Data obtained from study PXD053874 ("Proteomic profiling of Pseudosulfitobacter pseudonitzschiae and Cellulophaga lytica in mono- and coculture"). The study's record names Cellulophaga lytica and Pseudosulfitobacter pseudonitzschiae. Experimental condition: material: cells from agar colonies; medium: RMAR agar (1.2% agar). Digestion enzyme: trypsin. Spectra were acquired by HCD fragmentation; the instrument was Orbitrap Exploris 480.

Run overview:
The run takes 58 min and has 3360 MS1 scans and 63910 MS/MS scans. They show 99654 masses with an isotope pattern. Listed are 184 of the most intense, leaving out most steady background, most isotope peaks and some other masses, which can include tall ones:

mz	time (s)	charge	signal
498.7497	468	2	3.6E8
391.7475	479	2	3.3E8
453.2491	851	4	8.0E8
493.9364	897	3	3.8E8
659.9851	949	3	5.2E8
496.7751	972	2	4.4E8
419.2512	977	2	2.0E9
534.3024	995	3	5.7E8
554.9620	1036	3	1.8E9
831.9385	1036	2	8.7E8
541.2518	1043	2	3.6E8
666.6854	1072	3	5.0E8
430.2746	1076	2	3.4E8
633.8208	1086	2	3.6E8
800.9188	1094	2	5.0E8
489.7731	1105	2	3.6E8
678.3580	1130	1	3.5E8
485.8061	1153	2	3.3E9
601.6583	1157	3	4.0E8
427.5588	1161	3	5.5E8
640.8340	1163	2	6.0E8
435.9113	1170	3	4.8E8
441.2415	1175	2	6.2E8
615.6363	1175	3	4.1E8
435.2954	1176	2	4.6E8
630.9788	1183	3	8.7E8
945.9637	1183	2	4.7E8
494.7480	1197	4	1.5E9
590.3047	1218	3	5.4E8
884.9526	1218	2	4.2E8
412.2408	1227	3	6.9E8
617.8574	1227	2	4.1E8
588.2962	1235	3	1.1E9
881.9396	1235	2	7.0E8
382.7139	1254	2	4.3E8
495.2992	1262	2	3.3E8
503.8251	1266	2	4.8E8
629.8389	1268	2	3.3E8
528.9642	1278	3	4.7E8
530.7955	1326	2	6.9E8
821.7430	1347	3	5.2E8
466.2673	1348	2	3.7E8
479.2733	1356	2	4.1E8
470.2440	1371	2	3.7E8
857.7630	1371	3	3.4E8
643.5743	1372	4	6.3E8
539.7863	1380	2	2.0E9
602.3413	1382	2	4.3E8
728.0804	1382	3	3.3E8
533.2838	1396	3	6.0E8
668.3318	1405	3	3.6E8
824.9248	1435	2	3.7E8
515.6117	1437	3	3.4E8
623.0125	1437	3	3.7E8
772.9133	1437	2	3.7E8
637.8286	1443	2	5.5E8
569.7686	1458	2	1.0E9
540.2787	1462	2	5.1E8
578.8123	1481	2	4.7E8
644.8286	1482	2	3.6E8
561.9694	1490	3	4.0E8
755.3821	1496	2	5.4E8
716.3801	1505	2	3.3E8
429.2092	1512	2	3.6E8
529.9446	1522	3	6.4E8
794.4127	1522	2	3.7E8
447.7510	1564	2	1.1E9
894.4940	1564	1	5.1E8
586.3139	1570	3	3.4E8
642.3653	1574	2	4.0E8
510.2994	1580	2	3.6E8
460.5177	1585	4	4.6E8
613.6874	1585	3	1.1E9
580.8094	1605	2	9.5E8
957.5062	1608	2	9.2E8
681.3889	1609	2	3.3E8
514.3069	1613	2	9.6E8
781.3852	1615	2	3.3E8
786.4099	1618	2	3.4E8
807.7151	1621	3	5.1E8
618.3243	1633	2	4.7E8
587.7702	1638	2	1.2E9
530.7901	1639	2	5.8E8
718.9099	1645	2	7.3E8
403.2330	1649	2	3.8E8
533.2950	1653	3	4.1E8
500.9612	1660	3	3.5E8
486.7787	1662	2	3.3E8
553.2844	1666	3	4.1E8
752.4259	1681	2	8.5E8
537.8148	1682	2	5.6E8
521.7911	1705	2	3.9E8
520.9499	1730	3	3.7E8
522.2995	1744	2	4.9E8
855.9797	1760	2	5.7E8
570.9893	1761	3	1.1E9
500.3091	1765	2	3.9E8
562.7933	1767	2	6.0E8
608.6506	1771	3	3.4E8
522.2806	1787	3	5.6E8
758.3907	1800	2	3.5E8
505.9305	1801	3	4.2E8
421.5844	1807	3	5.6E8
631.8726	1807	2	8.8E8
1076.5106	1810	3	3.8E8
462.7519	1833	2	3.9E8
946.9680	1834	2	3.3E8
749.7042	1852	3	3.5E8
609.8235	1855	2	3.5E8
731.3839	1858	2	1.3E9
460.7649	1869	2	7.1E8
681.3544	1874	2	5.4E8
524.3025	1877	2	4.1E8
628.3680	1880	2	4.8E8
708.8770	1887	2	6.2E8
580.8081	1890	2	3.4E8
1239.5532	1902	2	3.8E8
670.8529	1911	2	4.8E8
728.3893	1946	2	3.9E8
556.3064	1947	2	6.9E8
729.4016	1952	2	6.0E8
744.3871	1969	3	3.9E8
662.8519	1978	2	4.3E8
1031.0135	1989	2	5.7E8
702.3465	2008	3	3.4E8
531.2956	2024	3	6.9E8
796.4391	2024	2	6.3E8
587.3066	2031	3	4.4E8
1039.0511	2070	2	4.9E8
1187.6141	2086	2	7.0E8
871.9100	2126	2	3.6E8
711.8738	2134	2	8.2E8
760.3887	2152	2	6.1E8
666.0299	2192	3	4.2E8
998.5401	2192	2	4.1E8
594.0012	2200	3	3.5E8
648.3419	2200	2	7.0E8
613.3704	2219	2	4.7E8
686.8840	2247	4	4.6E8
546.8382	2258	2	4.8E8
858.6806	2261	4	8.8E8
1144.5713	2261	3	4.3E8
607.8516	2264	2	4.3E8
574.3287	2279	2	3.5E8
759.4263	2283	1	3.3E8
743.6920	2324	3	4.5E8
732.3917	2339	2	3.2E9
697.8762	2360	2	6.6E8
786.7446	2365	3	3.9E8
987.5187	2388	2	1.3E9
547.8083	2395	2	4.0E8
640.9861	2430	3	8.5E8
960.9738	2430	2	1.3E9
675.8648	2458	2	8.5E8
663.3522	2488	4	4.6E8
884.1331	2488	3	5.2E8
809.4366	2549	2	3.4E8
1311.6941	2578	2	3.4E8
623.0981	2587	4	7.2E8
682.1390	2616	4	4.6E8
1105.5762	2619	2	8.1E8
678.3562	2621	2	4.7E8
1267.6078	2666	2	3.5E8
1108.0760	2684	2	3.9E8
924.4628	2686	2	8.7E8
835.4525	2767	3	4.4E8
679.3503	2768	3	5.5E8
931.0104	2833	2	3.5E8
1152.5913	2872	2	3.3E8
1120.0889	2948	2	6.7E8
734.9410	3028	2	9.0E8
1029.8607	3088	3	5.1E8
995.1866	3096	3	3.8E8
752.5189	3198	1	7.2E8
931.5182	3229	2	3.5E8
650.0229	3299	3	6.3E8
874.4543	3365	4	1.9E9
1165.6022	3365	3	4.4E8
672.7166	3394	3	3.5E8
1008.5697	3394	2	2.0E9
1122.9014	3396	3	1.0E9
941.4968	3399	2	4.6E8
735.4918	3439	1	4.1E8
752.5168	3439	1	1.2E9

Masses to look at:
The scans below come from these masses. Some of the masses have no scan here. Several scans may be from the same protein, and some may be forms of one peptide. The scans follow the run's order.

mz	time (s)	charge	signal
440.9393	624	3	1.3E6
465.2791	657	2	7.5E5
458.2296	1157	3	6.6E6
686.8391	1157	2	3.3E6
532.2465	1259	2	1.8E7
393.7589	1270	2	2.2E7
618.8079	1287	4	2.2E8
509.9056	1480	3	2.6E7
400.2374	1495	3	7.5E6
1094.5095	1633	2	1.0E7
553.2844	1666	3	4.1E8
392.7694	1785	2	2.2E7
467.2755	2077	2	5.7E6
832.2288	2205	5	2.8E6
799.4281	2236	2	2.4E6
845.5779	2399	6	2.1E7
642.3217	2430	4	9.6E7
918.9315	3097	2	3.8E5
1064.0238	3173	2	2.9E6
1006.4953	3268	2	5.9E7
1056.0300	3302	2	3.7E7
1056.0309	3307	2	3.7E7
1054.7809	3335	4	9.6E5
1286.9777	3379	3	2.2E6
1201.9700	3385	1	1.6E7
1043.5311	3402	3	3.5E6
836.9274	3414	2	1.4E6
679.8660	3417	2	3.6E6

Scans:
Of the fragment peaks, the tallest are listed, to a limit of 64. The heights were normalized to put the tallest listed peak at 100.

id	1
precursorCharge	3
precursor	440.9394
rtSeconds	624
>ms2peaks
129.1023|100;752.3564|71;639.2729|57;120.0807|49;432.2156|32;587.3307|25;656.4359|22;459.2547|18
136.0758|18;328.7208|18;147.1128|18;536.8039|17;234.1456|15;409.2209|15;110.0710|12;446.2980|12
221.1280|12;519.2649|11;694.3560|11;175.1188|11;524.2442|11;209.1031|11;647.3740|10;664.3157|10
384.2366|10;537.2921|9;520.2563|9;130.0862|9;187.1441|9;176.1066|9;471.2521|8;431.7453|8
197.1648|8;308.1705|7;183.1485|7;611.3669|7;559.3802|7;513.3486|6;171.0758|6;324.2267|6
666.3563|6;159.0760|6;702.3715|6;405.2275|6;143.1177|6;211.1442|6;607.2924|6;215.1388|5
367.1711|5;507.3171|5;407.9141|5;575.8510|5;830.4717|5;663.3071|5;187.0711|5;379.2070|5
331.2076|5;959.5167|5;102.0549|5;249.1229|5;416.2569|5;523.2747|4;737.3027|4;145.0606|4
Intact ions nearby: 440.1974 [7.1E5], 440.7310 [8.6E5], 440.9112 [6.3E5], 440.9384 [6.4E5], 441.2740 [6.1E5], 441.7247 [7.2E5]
Peak assignments: {"110.0710": "immonium H", "129.1023": "y1-H2O", "130.0862": "y1-NH3", "143.1177": "a2", "147.1128": "y1", "215.1388": "y4-NH3 2+", "234.1456": "y2", "308.1705": "b3", "324.2267": "PIL internal", "328.7208": "y6 2+", "367.1711": "AHAS internal", "379.2070": "b4", "384.2366": "y11 3+", "407.9141": "y12 3+", "446.2980": "y4", "507.3171": "y10 2+", "519.2649": "b6-H2O", "559.3802": "y5", "575.8510": "y11 2+", "611.3669": "y12 2+", "656.4359": "y6"}
Peptide candidates:
#1 VAHASAKPILVSK - 0.99
From: Two component transcriptional regulator, LytTR family (Celly_1443, F0RID9)

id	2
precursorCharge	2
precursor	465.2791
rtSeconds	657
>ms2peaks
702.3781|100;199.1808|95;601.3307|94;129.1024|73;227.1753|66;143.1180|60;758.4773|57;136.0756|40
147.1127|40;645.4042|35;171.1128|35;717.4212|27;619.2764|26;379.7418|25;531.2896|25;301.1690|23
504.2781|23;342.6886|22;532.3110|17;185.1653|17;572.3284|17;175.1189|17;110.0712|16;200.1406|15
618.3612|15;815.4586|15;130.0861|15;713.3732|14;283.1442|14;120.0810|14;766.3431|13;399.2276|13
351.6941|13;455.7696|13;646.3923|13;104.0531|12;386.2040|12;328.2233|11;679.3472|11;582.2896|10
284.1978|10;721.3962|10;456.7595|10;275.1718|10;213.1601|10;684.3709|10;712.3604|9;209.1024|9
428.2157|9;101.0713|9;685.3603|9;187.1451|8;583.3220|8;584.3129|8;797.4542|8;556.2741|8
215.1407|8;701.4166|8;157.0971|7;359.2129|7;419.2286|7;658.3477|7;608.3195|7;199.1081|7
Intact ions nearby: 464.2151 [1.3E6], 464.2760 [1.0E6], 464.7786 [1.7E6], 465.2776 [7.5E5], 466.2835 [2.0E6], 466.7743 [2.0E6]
Peak assignments: none
Peptide candidates: no reliable match

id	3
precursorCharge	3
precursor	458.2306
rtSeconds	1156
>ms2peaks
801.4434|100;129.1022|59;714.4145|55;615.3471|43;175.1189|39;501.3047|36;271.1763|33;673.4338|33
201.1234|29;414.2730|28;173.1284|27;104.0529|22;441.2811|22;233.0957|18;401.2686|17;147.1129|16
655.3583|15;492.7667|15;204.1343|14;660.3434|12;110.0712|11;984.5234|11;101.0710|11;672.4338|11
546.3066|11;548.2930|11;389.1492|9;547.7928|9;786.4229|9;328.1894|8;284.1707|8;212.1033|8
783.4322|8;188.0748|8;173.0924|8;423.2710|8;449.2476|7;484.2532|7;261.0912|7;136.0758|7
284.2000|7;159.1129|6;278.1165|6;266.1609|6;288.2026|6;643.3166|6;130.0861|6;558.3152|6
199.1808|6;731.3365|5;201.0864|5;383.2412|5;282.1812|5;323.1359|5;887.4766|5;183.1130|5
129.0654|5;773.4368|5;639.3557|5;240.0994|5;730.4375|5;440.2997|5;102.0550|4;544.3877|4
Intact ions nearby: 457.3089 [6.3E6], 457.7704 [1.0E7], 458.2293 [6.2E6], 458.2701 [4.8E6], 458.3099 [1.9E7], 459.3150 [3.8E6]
Peak assignments: {"101.0710": "immonium Q", "102.0550": "immonium E", "104.0529": "immonium M", "110.0712": "immonium H", "129.1022": "y1-H2O", "130.0861": "y1-NH3", "136.0758": "immonium Y", "147.1129": "y1", "233.0957": "a2", "261.0912": "b2", "266.1609": "y2-H2O", "284.1707": "y2", "383.2412": "y3", "389.1492": "b3", "484.2532": "y8-NH3 2+", "492.7667": "y8 2+", "546.3066": "y4", "548.2930": "y9-NH3 2+", "643.3166": "y5-NH3", "660.3434": "y5", "773.4368": "y6", "887.4766": "y7", "984.5234": "y8"}
Peptide candidates:
#1 MEQPNLNYVHK - 0.99
From: HPt domain-containing protein (Celly_1236, F0RGN5)
Probably mixed in: ISVNSPIGK/2 at m/z 457.77, with b2 201.1234, y2 204.1343, y4 414.2730, y5 501.3047, y6 615.3471, y7 714.4145, y8 801.4434

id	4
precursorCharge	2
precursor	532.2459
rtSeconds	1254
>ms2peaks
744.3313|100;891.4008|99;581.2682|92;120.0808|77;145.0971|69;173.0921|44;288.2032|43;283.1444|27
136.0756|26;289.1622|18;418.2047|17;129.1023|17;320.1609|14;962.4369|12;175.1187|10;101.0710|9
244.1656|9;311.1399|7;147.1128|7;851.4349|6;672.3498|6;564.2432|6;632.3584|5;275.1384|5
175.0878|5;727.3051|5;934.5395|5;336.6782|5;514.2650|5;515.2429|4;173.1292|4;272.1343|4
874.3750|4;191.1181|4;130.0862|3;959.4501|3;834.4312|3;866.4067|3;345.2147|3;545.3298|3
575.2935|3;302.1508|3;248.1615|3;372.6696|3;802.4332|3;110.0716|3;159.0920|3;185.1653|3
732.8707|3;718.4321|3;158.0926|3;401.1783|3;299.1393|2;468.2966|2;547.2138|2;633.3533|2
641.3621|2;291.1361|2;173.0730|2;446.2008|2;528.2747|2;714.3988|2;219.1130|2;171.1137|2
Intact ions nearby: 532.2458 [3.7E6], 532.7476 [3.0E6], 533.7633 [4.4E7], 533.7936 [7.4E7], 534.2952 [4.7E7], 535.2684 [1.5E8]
Peak assignments: none
Peptide candidates: no confident match

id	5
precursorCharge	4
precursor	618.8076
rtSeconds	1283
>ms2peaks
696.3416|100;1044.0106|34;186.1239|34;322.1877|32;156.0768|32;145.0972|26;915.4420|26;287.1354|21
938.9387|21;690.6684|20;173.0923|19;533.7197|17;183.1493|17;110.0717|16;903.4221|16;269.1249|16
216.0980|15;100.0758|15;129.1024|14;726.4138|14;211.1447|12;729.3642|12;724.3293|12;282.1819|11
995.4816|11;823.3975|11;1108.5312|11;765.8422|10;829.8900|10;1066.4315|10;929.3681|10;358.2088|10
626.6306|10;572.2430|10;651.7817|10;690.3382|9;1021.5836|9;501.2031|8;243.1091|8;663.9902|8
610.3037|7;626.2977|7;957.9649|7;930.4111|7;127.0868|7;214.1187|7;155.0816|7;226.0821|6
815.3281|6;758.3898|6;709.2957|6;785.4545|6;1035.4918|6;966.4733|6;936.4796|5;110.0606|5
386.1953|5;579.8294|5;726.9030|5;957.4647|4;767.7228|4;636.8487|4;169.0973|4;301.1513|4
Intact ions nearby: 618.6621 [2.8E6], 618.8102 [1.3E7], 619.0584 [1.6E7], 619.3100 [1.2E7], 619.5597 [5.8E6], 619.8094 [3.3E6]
Peak assignments: none
Peptide candidates: no reliable match

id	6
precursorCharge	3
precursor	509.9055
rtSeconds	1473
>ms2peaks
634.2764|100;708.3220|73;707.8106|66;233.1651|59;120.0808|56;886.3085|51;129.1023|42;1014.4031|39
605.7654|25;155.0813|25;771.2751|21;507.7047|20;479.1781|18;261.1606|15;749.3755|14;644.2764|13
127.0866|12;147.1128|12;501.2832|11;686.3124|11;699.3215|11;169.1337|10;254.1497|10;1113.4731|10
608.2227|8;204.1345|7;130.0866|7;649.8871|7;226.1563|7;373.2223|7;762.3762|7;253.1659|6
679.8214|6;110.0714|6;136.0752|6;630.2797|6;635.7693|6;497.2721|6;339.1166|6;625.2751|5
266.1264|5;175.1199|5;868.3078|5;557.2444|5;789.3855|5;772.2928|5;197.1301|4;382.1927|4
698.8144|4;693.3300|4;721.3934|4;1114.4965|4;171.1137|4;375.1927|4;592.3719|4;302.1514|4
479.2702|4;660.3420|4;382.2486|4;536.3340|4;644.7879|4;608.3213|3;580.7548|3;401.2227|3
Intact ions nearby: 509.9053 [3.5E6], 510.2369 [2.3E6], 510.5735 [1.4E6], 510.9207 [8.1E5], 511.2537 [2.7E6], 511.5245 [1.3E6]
Peak assignments: none
Peptide candidates: no confident match

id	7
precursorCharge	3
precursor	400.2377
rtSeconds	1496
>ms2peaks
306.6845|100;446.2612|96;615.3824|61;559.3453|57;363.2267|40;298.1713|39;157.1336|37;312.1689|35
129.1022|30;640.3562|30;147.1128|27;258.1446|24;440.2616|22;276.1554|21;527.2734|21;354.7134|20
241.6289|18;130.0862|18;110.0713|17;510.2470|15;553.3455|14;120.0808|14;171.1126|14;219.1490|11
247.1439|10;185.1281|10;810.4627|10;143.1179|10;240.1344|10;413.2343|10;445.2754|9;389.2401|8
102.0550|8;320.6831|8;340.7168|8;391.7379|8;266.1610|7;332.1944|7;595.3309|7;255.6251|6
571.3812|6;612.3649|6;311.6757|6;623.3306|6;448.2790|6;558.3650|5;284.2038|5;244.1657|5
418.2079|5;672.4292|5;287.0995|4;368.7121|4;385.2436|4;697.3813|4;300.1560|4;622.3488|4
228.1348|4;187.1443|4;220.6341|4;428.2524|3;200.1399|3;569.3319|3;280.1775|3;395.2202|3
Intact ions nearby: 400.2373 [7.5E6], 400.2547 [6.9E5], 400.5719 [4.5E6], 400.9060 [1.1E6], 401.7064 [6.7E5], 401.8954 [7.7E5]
Peak assignments: {"102.0550": "immonium E", "110.0713": "immonium H", "120.0808": "immonium F", "129.1022": "y1-H2O", "130.0862": "y1-NH3", "143.1179": "LG-CO internal", "147.1128": "y1", "171.1126": "LG internal", "200.1399": "NI-CO internal", "228.1348": "NI internal", "255.6251": "b4-NH3 2+", "258.1446": "y2-H2O", "266.1610": "b2", "276.1554": "y2", "280.1775": "y5 2+", "300.1560": "GLE internal", "311.6757": "b5-H2O 2+", "312.1689": "b5-NH3 2+", "320.6831": "b5 2+", "368.7121": "b6-NH3 2+", "389.2401": "y3", "395.2202": "b3-H2O", "413.2343": "b3", "428.2524": "y4-H2O", "446.2612": "y4", "510.2470": "b4-NH3", "527.2734": "b4", "559.3453": "y5", "612.3649": "a5", "622.3488": "b5-H2O", "623.3306": "b5-NH3", "640.3562": "b5", "672.4292": "y6", "810.4627": "b7"}
Peptide candidates:
#1 HKFNILGLEK - 0.99
From: HPt domain-containing protein (Celly_1236, F0RGN5)

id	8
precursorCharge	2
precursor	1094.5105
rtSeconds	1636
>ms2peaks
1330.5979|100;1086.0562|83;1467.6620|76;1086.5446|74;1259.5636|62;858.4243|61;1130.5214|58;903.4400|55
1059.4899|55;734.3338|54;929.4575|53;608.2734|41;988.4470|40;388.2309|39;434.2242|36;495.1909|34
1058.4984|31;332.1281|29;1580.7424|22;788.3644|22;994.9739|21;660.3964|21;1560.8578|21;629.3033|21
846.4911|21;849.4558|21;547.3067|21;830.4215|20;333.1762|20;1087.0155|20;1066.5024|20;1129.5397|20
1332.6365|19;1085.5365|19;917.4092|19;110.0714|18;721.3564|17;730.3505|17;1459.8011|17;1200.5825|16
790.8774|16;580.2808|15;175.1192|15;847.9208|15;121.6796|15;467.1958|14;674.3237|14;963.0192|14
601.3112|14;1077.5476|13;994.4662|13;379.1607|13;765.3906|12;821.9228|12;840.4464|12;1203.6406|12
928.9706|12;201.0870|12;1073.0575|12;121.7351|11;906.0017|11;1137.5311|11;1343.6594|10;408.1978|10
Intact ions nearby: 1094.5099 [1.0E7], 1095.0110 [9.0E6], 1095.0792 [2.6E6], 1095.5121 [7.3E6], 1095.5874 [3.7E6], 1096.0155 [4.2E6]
Peak assignments: none
Peptide candidates: unknown

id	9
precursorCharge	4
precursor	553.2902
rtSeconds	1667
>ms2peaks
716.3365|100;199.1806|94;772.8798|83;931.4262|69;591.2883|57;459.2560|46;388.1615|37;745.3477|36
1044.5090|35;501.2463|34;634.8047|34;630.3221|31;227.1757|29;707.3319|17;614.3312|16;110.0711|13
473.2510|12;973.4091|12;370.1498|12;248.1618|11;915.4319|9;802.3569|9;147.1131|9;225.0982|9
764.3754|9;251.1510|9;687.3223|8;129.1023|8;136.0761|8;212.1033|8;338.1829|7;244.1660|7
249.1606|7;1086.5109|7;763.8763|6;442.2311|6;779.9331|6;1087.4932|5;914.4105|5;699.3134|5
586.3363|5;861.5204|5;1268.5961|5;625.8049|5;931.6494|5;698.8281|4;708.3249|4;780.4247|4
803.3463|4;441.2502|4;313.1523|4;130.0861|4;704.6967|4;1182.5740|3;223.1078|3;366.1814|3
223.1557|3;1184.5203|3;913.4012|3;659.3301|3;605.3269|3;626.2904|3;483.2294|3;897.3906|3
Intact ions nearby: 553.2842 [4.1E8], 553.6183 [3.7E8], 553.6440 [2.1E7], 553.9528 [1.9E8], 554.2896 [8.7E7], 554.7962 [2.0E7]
Peak assignments: none
Peptide candidates: not identified
A peptide near this m/z would explain some peaks: ILYSHLWDGNPNTK/3 at m/z 553.29, with y1 147.1131, b2 227.1757, y2 248.1618, y4 459.2560, b5 614.3312, y6 630.3221, y7 745.3477, y8 931.4262, y9 1044.5090, y11 1268.5961

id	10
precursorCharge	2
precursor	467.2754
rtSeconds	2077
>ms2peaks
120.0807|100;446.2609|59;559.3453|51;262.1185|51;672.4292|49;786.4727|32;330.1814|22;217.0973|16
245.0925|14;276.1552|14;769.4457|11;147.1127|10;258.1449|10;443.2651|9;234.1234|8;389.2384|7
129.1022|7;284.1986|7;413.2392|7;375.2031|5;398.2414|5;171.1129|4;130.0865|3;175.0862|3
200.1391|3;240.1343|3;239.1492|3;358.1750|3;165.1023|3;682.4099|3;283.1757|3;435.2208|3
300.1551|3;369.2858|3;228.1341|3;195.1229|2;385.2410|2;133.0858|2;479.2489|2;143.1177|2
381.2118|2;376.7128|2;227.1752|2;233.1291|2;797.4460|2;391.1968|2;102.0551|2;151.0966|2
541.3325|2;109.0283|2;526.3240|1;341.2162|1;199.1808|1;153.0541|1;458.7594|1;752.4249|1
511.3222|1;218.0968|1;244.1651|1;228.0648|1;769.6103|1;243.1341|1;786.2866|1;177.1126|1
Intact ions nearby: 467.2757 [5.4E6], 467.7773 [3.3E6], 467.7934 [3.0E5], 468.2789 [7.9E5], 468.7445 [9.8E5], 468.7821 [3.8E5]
Against scan 7, this peptide measures about 265.16 Da lighter. Shared peaks include scan 7's y1, y2, y3, y4, y5 and y6. Moved by the same mass: that scan's b4 to 262.1185 (b2 here), b5 to 375.2031 (b3 here).
Peak assignments: {"102.0551": "immonium E", "120.0807": "immonium F", "129.1022": "y1-H2O", "130.0865": "y1-NH3", "143.1177": "LG-CO internal", "147.1127": "y1", "171.1129": "LG internal", "199.1808": "IL-CO internal", "200.1391": "NI-CO internal", "227.1752": "IL internal", "228.1341": "NI internal", "234.1234": "a2", "243.1341": "LE internal", "245.0925": "b2-NH3", "258.1449": "y2-H2O", "262.1185": "b2", "276.1552": "y2", "284.1986": "ILG internal", "300.1551": "GLE internal", "341.2162": "NIL internal", "358.1750": "b3-NH3", "375.2031": "b3", "389.2384": "y3", "398.2414": "NILG internal", "413.2392": "LGLE internal", "446.2609": "y4", "458.7594": "prec-NH3 2+", "541.3325": "y5-H2O", "559.3453": "y5", "672.4292": "y6", "769.4457": "y7-NH3", "786.4727": "y7"}
Peptide candidates:
#1 FNILGLEK - 0.99
From: HPt domain-containing protein (Celly_1236, F0RGN5)

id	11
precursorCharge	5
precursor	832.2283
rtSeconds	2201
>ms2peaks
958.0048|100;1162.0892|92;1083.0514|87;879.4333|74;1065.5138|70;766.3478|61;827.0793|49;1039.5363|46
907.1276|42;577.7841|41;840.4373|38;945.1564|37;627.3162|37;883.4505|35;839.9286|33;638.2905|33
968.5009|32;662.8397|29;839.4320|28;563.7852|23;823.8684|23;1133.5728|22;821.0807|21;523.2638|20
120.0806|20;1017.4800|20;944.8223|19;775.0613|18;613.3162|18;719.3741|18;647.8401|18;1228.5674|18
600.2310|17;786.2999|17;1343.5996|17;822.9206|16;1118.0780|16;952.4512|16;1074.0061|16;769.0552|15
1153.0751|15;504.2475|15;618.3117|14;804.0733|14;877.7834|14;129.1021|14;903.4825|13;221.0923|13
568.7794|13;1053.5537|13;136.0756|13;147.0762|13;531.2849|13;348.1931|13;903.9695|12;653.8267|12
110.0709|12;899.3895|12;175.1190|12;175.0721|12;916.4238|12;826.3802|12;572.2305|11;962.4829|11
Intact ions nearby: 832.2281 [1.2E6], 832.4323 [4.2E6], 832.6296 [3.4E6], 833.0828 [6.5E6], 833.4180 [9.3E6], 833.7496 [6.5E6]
Peak assignments: none
Peptide candidates: not identified
A peptide near this m/z would explain some peaks: GYTDYWLQDGSFGR/2 at m/z 832.87, with y1 175.1190, b2 221.0923, y5 523.2638, b5 600.2310, y6 638.2905, y7 766.3478, y8 879.4333, b7 899.3895, y9 1065.5138, y10 1228.5674, y11 1343.5996

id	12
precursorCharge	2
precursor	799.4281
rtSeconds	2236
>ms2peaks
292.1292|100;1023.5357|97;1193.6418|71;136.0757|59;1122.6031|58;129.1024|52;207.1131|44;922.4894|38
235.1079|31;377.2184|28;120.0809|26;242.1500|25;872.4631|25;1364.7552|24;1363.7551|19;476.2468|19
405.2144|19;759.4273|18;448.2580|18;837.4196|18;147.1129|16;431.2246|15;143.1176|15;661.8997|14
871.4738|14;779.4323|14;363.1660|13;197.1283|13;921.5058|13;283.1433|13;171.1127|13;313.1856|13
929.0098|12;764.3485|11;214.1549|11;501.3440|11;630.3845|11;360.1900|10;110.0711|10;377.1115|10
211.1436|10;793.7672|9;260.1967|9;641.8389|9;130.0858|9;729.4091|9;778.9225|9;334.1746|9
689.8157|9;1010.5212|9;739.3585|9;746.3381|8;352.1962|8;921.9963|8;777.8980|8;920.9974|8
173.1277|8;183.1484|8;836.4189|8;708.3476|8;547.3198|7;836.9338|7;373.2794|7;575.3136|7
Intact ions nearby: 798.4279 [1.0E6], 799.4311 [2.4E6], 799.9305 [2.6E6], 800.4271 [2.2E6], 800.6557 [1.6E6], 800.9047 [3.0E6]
Peak assignments: {"129.1024": "y1-H2O", "130.0858": "y1-NH3", "136.0757": "immonium Y", "143.1176": "GL-CO internal", "147.1129": "y1", "171.1127": "GL internal", "207.1131": "a2", "214.1549": "QL-CO internal", "235.1079": "b2", "242.1500": "QL internal", "260.1967": "y2", "292.1292": "b3", "334.1746": "YGL internal", "373.2794": "y3", "377.2184": "a4", "405.2144": "b4", "448.2580": "a5", "476.2468": "b5", "501.3440": "y4", "575.3136": "b6", "630.3845": "y5", "759.4273": "y6", "922.4894": "y7", "1023.5357": "y8", "1122.6031": "y9", "1193.6418": "y10", "1363.7551": "y12", "1364.7552": "y12 isotope"}
Peptide candidates:
#1 AYGLAVTYEEQLLK - 0.99
From: HPt domain-containing protein (Celly_1236, F0RGN5)

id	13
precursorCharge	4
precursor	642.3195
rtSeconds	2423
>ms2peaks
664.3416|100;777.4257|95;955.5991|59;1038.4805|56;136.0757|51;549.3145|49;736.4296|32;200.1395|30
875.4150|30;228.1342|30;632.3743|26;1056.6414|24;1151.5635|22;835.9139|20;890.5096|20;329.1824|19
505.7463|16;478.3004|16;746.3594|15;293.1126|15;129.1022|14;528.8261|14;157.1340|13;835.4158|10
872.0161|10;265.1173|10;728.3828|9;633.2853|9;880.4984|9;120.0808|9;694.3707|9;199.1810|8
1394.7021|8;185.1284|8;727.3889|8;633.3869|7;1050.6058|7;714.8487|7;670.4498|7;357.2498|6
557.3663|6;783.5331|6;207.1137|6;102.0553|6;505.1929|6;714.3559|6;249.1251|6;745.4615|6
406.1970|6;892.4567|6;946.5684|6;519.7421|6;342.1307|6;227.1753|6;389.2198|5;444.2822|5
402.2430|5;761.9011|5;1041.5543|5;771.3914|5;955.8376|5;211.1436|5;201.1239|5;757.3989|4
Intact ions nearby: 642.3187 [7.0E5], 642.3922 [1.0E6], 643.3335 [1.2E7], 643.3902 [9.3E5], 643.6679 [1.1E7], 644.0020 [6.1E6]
Peak assignments: none
Peptide candidates: no confident match
A peptide near this m/z would explain some peaks: KVNTYLPNHDTSGLEILILSPLK/4 at m/z 642.11, with y3 357.2498, y4 444.2822, y5 557.3663, y6 670.4498, y7 783.5331

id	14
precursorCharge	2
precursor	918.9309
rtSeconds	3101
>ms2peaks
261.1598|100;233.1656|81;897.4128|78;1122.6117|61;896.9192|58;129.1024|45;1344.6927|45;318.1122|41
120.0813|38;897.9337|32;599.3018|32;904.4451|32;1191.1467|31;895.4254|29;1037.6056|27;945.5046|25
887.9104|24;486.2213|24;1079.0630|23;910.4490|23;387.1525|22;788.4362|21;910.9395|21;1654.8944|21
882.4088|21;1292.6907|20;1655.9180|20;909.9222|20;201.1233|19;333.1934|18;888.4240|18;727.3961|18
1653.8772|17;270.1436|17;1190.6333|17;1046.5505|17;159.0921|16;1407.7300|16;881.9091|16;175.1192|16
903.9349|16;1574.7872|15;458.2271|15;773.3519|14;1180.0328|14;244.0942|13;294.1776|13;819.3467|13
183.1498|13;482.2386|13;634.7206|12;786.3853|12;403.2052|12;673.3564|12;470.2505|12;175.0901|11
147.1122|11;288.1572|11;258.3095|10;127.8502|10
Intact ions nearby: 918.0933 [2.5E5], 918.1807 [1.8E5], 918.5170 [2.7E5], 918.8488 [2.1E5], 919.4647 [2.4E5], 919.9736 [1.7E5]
Peak assignments: none
Peptide candidates: no reliable match

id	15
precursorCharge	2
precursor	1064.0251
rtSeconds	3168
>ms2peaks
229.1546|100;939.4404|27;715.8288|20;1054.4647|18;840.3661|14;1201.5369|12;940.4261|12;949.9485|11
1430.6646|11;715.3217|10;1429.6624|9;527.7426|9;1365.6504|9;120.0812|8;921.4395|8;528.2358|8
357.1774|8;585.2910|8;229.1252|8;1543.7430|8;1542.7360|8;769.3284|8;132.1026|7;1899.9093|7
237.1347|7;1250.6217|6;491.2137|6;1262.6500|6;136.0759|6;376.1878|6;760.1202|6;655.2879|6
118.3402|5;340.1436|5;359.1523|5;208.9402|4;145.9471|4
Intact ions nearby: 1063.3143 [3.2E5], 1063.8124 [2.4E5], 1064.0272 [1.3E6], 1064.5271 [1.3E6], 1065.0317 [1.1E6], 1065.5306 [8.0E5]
Peak assignments: {"120.0812": "immonium F", "132.1026": "y1", "229.1546": "y2", "237.1347": "b2", "357.1774": "LNE internal", "376.1878": "DFL internal", "491.2137": "DFLD internal", "527.7426": "b10 2+", "655.2879": "b6", "715.3217": "b13 2+", "769.3284": "b7", "840.3661": "b8", "921.4395": "b9-H2O", "939.4404": "b9", "949.9485": "b17 2+", "1054.4647": "b10", "1201.5369": "b11", "1250.6217": "b12-CH4SO", "1365.6504": "b13-CH4SO", "1429.6624": "b13", "1430.6646": "b13 isotope", "1542.7360": "b14", "1543.7430": "b14 isotope"}
Peptide candidates:
#1 VHAM[Oxidation]EANAVDFLDLLNEPL - 0.98
From: MotA/TolQ/ExbB proton channel (Celly_2039, F0RDV0)

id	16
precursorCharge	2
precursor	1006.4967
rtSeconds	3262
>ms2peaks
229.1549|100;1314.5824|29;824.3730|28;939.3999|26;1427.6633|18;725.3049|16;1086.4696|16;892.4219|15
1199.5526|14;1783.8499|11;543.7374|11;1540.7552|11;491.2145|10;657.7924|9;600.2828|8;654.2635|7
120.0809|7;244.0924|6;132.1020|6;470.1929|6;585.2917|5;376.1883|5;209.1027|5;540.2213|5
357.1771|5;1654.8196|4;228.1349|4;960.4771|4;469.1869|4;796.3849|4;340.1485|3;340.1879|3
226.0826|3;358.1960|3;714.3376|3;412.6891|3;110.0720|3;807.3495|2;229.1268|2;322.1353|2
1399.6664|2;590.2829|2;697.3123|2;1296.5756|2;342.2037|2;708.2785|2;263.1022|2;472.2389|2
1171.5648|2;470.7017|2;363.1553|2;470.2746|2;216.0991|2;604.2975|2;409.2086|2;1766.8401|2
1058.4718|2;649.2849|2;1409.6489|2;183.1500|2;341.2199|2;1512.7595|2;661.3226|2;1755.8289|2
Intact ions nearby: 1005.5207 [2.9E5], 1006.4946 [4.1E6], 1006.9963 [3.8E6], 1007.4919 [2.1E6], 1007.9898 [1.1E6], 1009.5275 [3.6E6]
Compared with scan 15, the neutral mass is about 115.06 Da lighter. The peaks in common include that scan's y1 and y2. Moved by the same mass: scan 15's b6 to 540.2213 (b5 here), b7 to 654.2635 (b6 here), b8 to 725.3049 (b7 here), b9 to 824.3730 (b8 here), b10 to 939.3999 (b9 here).
Peak assignments: {"110.0720": "immonium H", "120.0809": "immonium F", "132.1020": "y1", "209.1027": "b2", "216.0991": "NE-CO internal", "226.0826": "NE-H2O internal", "228.1349": "LN internal", "229.1549": "y2", "244.0924": "NE internal", "263.1022": "DF internal", "322.1353": "b3-H2O", "340.1485": "b3", "340.1879": "y3-H2O", "341.2199": "LLN internal", "342.2037": "LDL internal", "357.1771": "LNE internal", "358.1960": "y3", "376.1883": "DFL internal", "469.1869": "b4", "472.2389": "y4", "491.2145": "DFLD internal", "540.2213": "b5", "543.7374": "b10 2+", "600.2828": "b11 2+", "649.2849": "b12-NH3 2+", "654.2635": "b6", "657.7924": "b12 2+", "697.3123": "a7", "708.2785": "b7-NH3", "714.3376": "b13 2+", "725.3049": "b7", "807.3495": "b8-NH3", "824.3730": "b8", "892.4219": "b16 2+", "939.3999": "b9", "1058.4718": "a10", "1086.4696": "b10", "1171.5648": "a11", "1199.5526": "b11", "1296.5756": "b12-H2O", "1314.5824": "b12", "1399.6664": "a13", "1409.6489": "b13-H2O", "1427.6633": "b13", "1512.7595": "a14", "1540.7552": "b14", "1755.8289": "a16", "1783.8499": "b16"}
Peptide candidates:
#1 HAMEANAVDFLDLLNEPL - 0.99
From: MotA/TolQ/ExbB proton channel (Celly_2039, F0RDV0)

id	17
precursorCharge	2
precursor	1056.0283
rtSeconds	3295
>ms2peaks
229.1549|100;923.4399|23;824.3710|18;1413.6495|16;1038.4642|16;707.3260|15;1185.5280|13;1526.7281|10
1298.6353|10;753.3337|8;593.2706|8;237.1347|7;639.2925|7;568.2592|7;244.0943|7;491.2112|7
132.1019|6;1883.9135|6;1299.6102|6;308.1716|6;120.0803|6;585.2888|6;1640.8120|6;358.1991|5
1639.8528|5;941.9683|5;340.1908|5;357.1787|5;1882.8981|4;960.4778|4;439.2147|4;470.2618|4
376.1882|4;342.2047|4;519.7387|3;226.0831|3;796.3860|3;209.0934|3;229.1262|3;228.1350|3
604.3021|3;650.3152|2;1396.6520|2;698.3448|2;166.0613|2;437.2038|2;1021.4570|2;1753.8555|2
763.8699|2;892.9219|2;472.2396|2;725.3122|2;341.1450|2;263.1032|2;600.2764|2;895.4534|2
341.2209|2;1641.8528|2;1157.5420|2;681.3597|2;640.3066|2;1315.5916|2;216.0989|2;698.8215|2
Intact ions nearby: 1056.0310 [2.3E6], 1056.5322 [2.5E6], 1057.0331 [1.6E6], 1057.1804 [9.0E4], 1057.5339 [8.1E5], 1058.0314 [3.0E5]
Relative to scan 15, the neutral mass is about 15.99 Da lighter. The peaks in common include that scan's b2, y1 and y2. Shifted by that mass: scan 15's b6 to 639.2925, b7 to 753.3337, b8 to 824.3710, b9 to 923.4399, b10 to 1038.4642.
Peak assignments: {"120.0803": "immonium F", "132.1019": "y1", "216.0989": "NE-CO internal", "226.0831": "NE-H2O internal", "228.1350": "LN internal", "229.1549": "y2", "237.1347": "b2", "244.0943": "NE internal", "263.1032": "DF internal", "308.1716": "b3", "340.1908": "y3-H2O", "341.1450": "NEP internal", "341.2209": "LLN internal", "342.2047": "LDL internal", "357.1787": "LNE internal", "358.1991": "y3", "376.1882": "DFL internal", "439.2147": "b4", "470.2618": "LLNE internal", "472.2396": "y4", "491.2112": "DFLD internal", "519.7387": "b10 2+", "568.2592": "b5", "593.2706": "b11 2+", "639.2925": "b6", "707.3260": "b13 2+", "753.3337": "b7", "763.8699": "b14 2+", "824.3710": "b8", "923.4399": "b9", "1038.4642": "b10", "1157.5420": "a11", "1185.5280": "b11", "1413.6495": "b13", "1526.7281": "b14", "1753.8555": "b16", "1882.8981": "b17", "1883.9135": "b17 isotope"}
Peptide candidates:
#1 VHAMEANAVDFLDLLNEPL - 0.99
From: MotA/TolQ/ExbB proton channel (Celly_2039, F0RDV0)

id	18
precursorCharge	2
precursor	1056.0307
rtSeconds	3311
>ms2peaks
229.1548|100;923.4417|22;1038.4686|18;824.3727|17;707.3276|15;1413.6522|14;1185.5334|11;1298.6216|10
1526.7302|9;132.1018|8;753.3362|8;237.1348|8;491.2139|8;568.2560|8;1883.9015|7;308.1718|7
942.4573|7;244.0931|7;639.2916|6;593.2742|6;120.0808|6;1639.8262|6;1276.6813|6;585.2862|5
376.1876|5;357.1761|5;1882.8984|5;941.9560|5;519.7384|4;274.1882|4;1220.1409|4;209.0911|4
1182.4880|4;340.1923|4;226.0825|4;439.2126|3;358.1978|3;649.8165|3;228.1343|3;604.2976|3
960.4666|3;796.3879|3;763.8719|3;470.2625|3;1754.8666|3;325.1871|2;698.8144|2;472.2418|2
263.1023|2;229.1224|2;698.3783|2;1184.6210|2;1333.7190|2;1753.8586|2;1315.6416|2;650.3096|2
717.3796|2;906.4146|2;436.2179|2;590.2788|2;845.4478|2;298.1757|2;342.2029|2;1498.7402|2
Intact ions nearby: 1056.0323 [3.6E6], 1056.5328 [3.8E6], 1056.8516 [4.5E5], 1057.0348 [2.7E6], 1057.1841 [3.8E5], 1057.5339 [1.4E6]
The same precursor as scan 17 and at about the same time. The peaks in common include that scan's b14, b14 2+, b16, b17, y1, y2, y3 and y4.
Peak assignments: {"120.0808": "immonium F", "132.1018": "y1", "226.0825": "NE-H2O internal", "228.1343": "LN internal", "229.1548": "y2", "237.1348": "b2", "244.0931": "NE internal", "263.1023": "DF internal", "308.1718": "b3", "342.2029": "LDL internal", "357.1761": "LNE internal", "358.1978": "y3", "376.1876": "DFL internal", "439.2126": "b4", "470.2625": "LLNE internal", "472.2418": "y4", "491.2139": "DFLD internal", "519.7384": "b10 2+", "568.2560": "b5", "593.2742": "b11 2+", "639.2916": "b6", "649.8165": "b12 2+", "698.8144": "b13-NH3 2+", "707.3276": "b13 2+", "753.3362": "b7", "763.8719": "b14 2+", "824.3727": "b8", "906.4146": "b9-NH3", "923.4417": "b9", "941.9560": "b17 2+", "942.4573": "b17 2+ isotope", "1038.4686": "b10", "1185.5334": "b11", "1298.6216": "b12", "1413.6522": "b13", "1498.7402": "a14", "1526.7302": "b14", "1639.8262": "b15", "1753.8586": "b16", "1754.8666": "b16 isotope", "1882.8984": "b17", "1883.9015": "b17 isotope"}
Peptide candidates:
#1 VHAMEANAVDFLDLLNEPL - 0.99
From: MotA/TolQ/ExbB proton channel (Celly_2039, F0RDV0)

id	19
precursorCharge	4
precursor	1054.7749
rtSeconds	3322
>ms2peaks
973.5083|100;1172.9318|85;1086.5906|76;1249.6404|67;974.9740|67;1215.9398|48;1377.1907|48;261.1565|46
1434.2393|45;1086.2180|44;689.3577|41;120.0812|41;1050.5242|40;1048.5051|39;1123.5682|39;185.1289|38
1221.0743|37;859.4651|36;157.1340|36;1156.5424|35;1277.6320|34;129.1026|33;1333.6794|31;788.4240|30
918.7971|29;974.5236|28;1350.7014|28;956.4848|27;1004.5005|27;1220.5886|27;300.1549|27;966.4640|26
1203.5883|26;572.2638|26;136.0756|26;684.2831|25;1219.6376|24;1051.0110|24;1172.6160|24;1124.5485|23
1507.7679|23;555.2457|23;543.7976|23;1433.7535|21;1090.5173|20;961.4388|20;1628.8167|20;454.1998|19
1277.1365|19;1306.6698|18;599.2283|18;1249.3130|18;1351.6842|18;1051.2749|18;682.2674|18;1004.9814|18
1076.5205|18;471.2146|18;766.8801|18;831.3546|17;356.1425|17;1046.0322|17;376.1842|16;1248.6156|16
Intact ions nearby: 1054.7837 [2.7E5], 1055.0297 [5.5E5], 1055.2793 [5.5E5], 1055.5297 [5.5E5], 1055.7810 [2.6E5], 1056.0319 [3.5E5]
Peak assignments: {"120.0812": "immonium F", "129.1026": "y1-H2O", "136.0756": "immonium Y", "157.1340": "a2", "185.1289": "b2", "261.1565": "y2", "300.1549": "b3", "376.1842": "y3", "454.1998": "b5-NH3", "471.2146": "b5", "543.7976": "y10 2+", "555.2457": "b6-NH3", "572.2638": "b6", "599.2283": "PEENE internal", "684.2831": "b7-NH3", "689.3577": "y6", "788.4240": "y7", "831.3546": "b8-NH3", "859.4651": "y8", "956.4848": "y9-NH3", "966.4640": "y17-NH3 2+", "973.5083": "y9", "974.9740": "y17 2+", "1048.5051": "y18 2+", "1050.5242": "prec-NH3 4+", "1086.5906": "y10", "1123.5682": "y29 3+", "1156.5424": "y20 2+", "1172.6160": "y30 3+", "1220.5886": "y21 2+", "1249.3130": "y32 3+", "1249.6404": "y11", "1277.1365": "y22 2+", "1277.6320": "y22 2+ isotope", "1333.6794": "y23 2+", "1350.7014": "y12", "1377.1907": "y24 2+", "1433.7535": "y25 2+"}
Peptide candidates:
#1 LADGNTEFLNQFISIIKSEFPEENETYINAVNAKDNK - 0.99
From: HPt domain-containing protein (Celly_1236, F0RGN5)

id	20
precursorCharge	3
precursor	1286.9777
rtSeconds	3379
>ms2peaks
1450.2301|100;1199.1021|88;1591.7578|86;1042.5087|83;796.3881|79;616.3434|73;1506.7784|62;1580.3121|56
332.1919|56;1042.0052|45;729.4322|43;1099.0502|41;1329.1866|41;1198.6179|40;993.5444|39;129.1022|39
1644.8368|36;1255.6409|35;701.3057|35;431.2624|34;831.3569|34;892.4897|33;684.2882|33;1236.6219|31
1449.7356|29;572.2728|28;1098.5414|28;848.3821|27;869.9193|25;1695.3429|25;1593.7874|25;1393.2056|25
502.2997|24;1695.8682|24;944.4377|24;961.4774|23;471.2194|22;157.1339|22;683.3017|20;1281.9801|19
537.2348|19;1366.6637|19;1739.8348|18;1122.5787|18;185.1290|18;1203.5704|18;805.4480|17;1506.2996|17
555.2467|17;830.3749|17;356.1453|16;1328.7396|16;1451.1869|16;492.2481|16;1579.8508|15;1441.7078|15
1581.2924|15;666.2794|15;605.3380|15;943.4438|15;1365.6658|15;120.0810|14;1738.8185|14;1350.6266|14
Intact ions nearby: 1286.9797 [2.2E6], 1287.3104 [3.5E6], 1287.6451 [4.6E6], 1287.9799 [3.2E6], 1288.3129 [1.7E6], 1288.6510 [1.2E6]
Relative to scan 19, this peptide measures about 357.16 Da lighter. Recurring here: scan 19's b2, b5 and b6. Shifted by that mass: scan 19's y6 to 332.1919 (y3 here), y7 to 431.2624 (y4 here), y8 to 502.2997 (y5 here), y9 to 616.3434 (y6 here), y10 to 729.4322 (y7 here).
Peak assignments: {"120.0810": "immonium F", "129.1022": "y1-H2O", "157.1339": "a2", "185.1290": "b2", "332.1919": "y3", "356.1453": "PEE internal", "431.2624": "y4", "471.2194": "b5", "492.2481": "KSEF internal", "502.2997": "y5", "555.2467": "b6-NH3", "572.2728": "b6", "616.3434": "y6", "683.3017": "b7-H2O", "684.2882": "b7-NH3", "701.3057": "b7", "729.4322": "y7", "796.3881": "y14 2+", "830.3749": "b8-H2O", "831.3569": "b8-NH3", "848.3821": "b8", "869.9193": "y15 2+", "892.4897": "y8", "943.4438": "b9-H2O", "944.4377": "b9-NH3", "961.4774": "b9", "993.5444": "y9", "1042.0052": "y18 2+", "1042.5087": "y18 2+ isotope", "1098.5414": "y19 2+", "1099.0502": "y19 2+ isotope", "1122.5787": "y10", "1198.6179": "y21 2+", "1203.5704": "b11", "1236.6219": "y11", "1350.6266": "b12", "1365.6658": "y12", "1366.6637": "y12 isotope", "1449.7356": "y25 2+", "1506.2996": "y26 2+", "1591.7578": "y14", "1738.8185": "y15", "1739.8348": "y15 isotope"}
Peptide candidates:
#1 LADGNTEFLNQFISIIKSEFPEENETYINAVNAK - 0.99
From: HPt domain-containing protein (Celly_1236, F0RGN5)

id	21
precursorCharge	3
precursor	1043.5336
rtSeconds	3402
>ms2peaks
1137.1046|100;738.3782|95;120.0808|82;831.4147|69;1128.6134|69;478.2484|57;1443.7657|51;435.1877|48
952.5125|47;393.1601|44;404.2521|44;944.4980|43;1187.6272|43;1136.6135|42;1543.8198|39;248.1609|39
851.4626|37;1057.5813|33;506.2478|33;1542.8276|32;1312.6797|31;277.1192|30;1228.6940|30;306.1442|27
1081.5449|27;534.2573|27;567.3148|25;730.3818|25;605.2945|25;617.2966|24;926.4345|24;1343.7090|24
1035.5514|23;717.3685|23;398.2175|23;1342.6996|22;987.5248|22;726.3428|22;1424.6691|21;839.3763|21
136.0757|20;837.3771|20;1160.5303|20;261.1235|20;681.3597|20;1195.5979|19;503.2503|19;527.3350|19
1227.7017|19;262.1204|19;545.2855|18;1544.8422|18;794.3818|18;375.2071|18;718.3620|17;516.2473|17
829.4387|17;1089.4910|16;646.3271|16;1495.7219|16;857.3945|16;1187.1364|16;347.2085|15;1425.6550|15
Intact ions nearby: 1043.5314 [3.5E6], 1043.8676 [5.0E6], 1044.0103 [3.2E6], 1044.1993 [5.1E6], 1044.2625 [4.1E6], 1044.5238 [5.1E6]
Peak assignments: none
Peptide candidates: unassigned
A peptide near this m/z would explain some peaks: SAFEVASYAYAVAQQLGTTVTAVSFNADNNETLGNYGVTK/4 at m/z 1043.76, with y2 248.1609, b3 306.1442, y4 404.2521, b4 435.1877, b5 534.2573, y5 567.3148, b6 605.2945, y6 681.3597, y7 738.3782, y8 851.4626, y9 952.5125, b10 1089.4910, b11 1160.5303, y11 1195.5979, y13 1424.6691

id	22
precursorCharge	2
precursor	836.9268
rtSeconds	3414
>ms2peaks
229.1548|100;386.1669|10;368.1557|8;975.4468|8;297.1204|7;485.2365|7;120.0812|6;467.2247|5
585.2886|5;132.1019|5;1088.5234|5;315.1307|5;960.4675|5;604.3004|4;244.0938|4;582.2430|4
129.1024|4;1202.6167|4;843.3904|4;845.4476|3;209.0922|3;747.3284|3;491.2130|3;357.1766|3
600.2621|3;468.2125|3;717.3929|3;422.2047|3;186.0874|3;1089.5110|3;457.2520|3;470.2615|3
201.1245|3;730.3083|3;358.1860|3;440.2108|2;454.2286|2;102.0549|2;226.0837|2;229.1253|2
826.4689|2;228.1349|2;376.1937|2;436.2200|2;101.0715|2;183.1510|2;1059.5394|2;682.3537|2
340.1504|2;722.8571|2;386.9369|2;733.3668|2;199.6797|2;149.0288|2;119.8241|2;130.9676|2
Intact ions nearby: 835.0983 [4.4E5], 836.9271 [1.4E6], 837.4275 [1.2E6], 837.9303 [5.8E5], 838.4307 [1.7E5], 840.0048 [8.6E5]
Compared with scan 16, this peptide measures about 339.14 Da lighter. Shared peaks include scan 16's y1 and y2. Moved by the same mass: scan 16's b6 to 315.1307 (b3 here), b7 to 386.1669 (b4 here), b8 to 485.2365 (b5 here), b9 to 600.2621 (b6 here), b10 to 747.3284 (b7 here).
Peak assignments: {"102.0549": "a1", "120.0812": "immonium F", "132.1019": "y1", "186.0874": "AN internal", "226.0837": "NE-H2O internal", "228.1349": "LN internal", "229.1548": "y2", "244.0938": "NE internal", "297.1204": "b3-H2O", "315.1307": "b3", "357.1766": "LNE internal", "368.1557": "b4-H2O", "386.1669": "b4", "454.2286": "y4-H2O", "467.2247": "b5-H2O", "468.2125": "b5-NH3", "470.2615": "LLNE internal", "485.2365": "b5", "491.2130": "DFLD internal", "582.2430": "b6-H2O", "600.2621": "b6", "730.3083": "b7-NH3", "747.3284": "b7", "843.3904": "b8-NH3", "975.4468": "b9", "1088.5234": "b10"}
Peptide candidates:
#1 EANAVDFLDLLNEPL - 0.98
From: MotA/TolQ/ExbB proton channel (Celly_2039, F0RDV0)

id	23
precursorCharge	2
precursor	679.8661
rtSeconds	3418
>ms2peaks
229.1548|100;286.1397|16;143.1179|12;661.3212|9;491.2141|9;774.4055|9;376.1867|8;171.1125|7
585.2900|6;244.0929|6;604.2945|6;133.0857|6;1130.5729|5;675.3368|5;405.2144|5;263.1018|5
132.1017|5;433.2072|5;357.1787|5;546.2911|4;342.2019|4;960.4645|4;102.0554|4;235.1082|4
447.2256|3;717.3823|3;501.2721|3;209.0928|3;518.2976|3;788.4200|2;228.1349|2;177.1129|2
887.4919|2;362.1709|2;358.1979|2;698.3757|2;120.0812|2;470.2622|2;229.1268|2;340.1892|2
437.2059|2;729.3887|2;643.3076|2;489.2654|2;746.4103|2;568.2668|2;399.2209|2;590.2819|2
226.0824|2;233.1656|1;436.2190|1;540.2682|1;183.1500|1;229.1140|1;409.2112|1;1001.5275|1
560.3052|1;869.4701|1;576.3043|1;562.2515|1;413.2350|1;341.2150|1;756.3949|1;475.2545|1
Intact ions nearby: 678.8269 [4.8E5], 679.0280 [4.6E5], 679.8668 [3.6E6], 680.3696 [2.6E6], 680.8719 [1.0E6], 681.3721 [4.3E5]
Relative to scan 22, this peptide measures about 314.12 Da lighter. The peaks in common include that scan's y1 and y2. Moved by the same mass: scan 22's b5 to 171.1125 (b2 here), b6 to 286.1397 (b3 here), b7 to 433.2072 (b4 here), b9 to 661.3212 (b6 here), b10 to 774.4055 (b7 here).
Peak assignments: {"102.0554": "immonium E", "120.0812": "immonium F", "132.1017": "y1", "143.1179": "a2", "171.1125": "b2", "226.0824": "NE-H2O internal", "228.1349": "LN internal", "229.1548": "y2", "235.1082": "DF-CO internal", "244.0929": "NE internal", "263.1018": "DF internal", "286.1397": "b3", "340.1892": "y3-H2O", "342.2019": "LDL internal", "357.1787": "LNE internal", "358.1979": "y3", "362.1709": "VDF internal", "376.1867": "DFL internal", "405.2144": "a4", "433.2072": "b4", "470.2622": "LLNE internal", "475.2545": "VDFL internal", "491.2141": "DFLD internal", "518.2976": "a5", "546.2911": "b5", "643.3076": "b6-H2O", "661.3212": "b6", "746.4103": "a7", "756.3949": "b7-H2O", "774.4055": "b7", "869.4701": "b8-H2O", "887.4919": "b8", "1001.5275": "b9", "1130.5729": "b10"}
Peptide candidates:
#1 AVDFLDLLNEPL - 0.99
From: MotA/TolQ/ExbB proton channel (Celly_2039, F0RDV0)

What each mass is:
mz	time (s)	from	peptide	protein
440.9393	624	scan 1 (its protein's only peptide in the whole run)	VAHASAKPILVSK	Two component transcriptional regulator, LytTR family (F0RID9) (rests on one peptide)
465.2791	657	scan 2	unknown	-
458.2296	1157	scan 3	MEQPNLNYVHK	HPt domain-containing protein (F0RGN5)
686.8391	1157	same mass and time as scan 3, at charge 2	MEQPNLNYVHK	HPt domain-containing protein (F0RGN5)
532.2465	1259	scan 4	unknown	-
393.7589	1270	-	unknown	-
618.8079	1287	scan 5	unknown	-
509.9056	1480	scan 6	unknown	-
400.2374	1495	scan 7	HKFNILGLEK	HPt domain-containing protein (F0RGN5)
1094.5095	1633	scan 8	unknown	-
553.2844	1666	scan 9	unknown	-
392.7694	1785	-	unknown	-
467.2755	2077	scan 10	FNILGLEK	HPt domain-containing protein (F0RGN5)
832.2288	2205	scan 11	unknown	-
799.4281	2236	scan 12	AYGLAVTYEEQLLK	HPt domain-containing protein (F0RGN5)
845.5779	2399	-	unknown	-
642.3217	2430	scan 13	unknown	-
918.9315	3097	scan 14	unknown	-
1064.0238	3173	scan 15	VHAM[Oxidation]EANAVDFLDLLNEPL	MotA/TolQ/ExbB proton channel (F0RDV0)
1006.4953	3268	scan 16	HAMEANAVDFLDLLNEPL	MotA/TolQ/ExbB proton channel (F0RDV0)
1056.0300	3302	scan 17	VHAMEANAVDFLDLLNEPL	MotA/TolQ/ExbB proton channel (F0RDV0)
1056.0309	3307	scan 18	VHAMEANAVDFLDLLNEPL	MotA/TolQ/ExbB proton channel (F0RDV0)
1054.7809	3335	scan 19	LADGNTEFLNQFISIIKSEFPEENETYINAVNAKDNK	HPt domain-containing protein (F0RGN5)
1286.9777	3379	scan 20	LADGNTEFLNQFISIIKSEFPEENETYINAVNAK	HPt domain-containing protein (F0RGN5)
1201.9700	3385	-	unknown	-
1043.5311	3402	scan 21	unknown	-
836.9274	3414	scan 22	EANAVDFLDLLNEPL	MotA/TolQ/ExbB proton channel (F0RDV0)
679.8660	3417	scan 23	AVDFLDLLNEPL	MotA/TolQ/ExbB proton channel (F0RDV0)

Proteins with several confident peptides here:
- Scans 3, 7, 10, 12, 19 and 20: 6 peptides of HPt domain-containing protein (Celly_1236, F0RGN5). These scans cover residues 1-48 and 59-82 of its 105 residues.
- Scans 15, 16, 17, 18, 22 and 23: 4 peptides of MotA/TolQ/ExbB proton channel (Celly_2039, F0RDV0). These scans cover residues 212-230 of its 230 residues.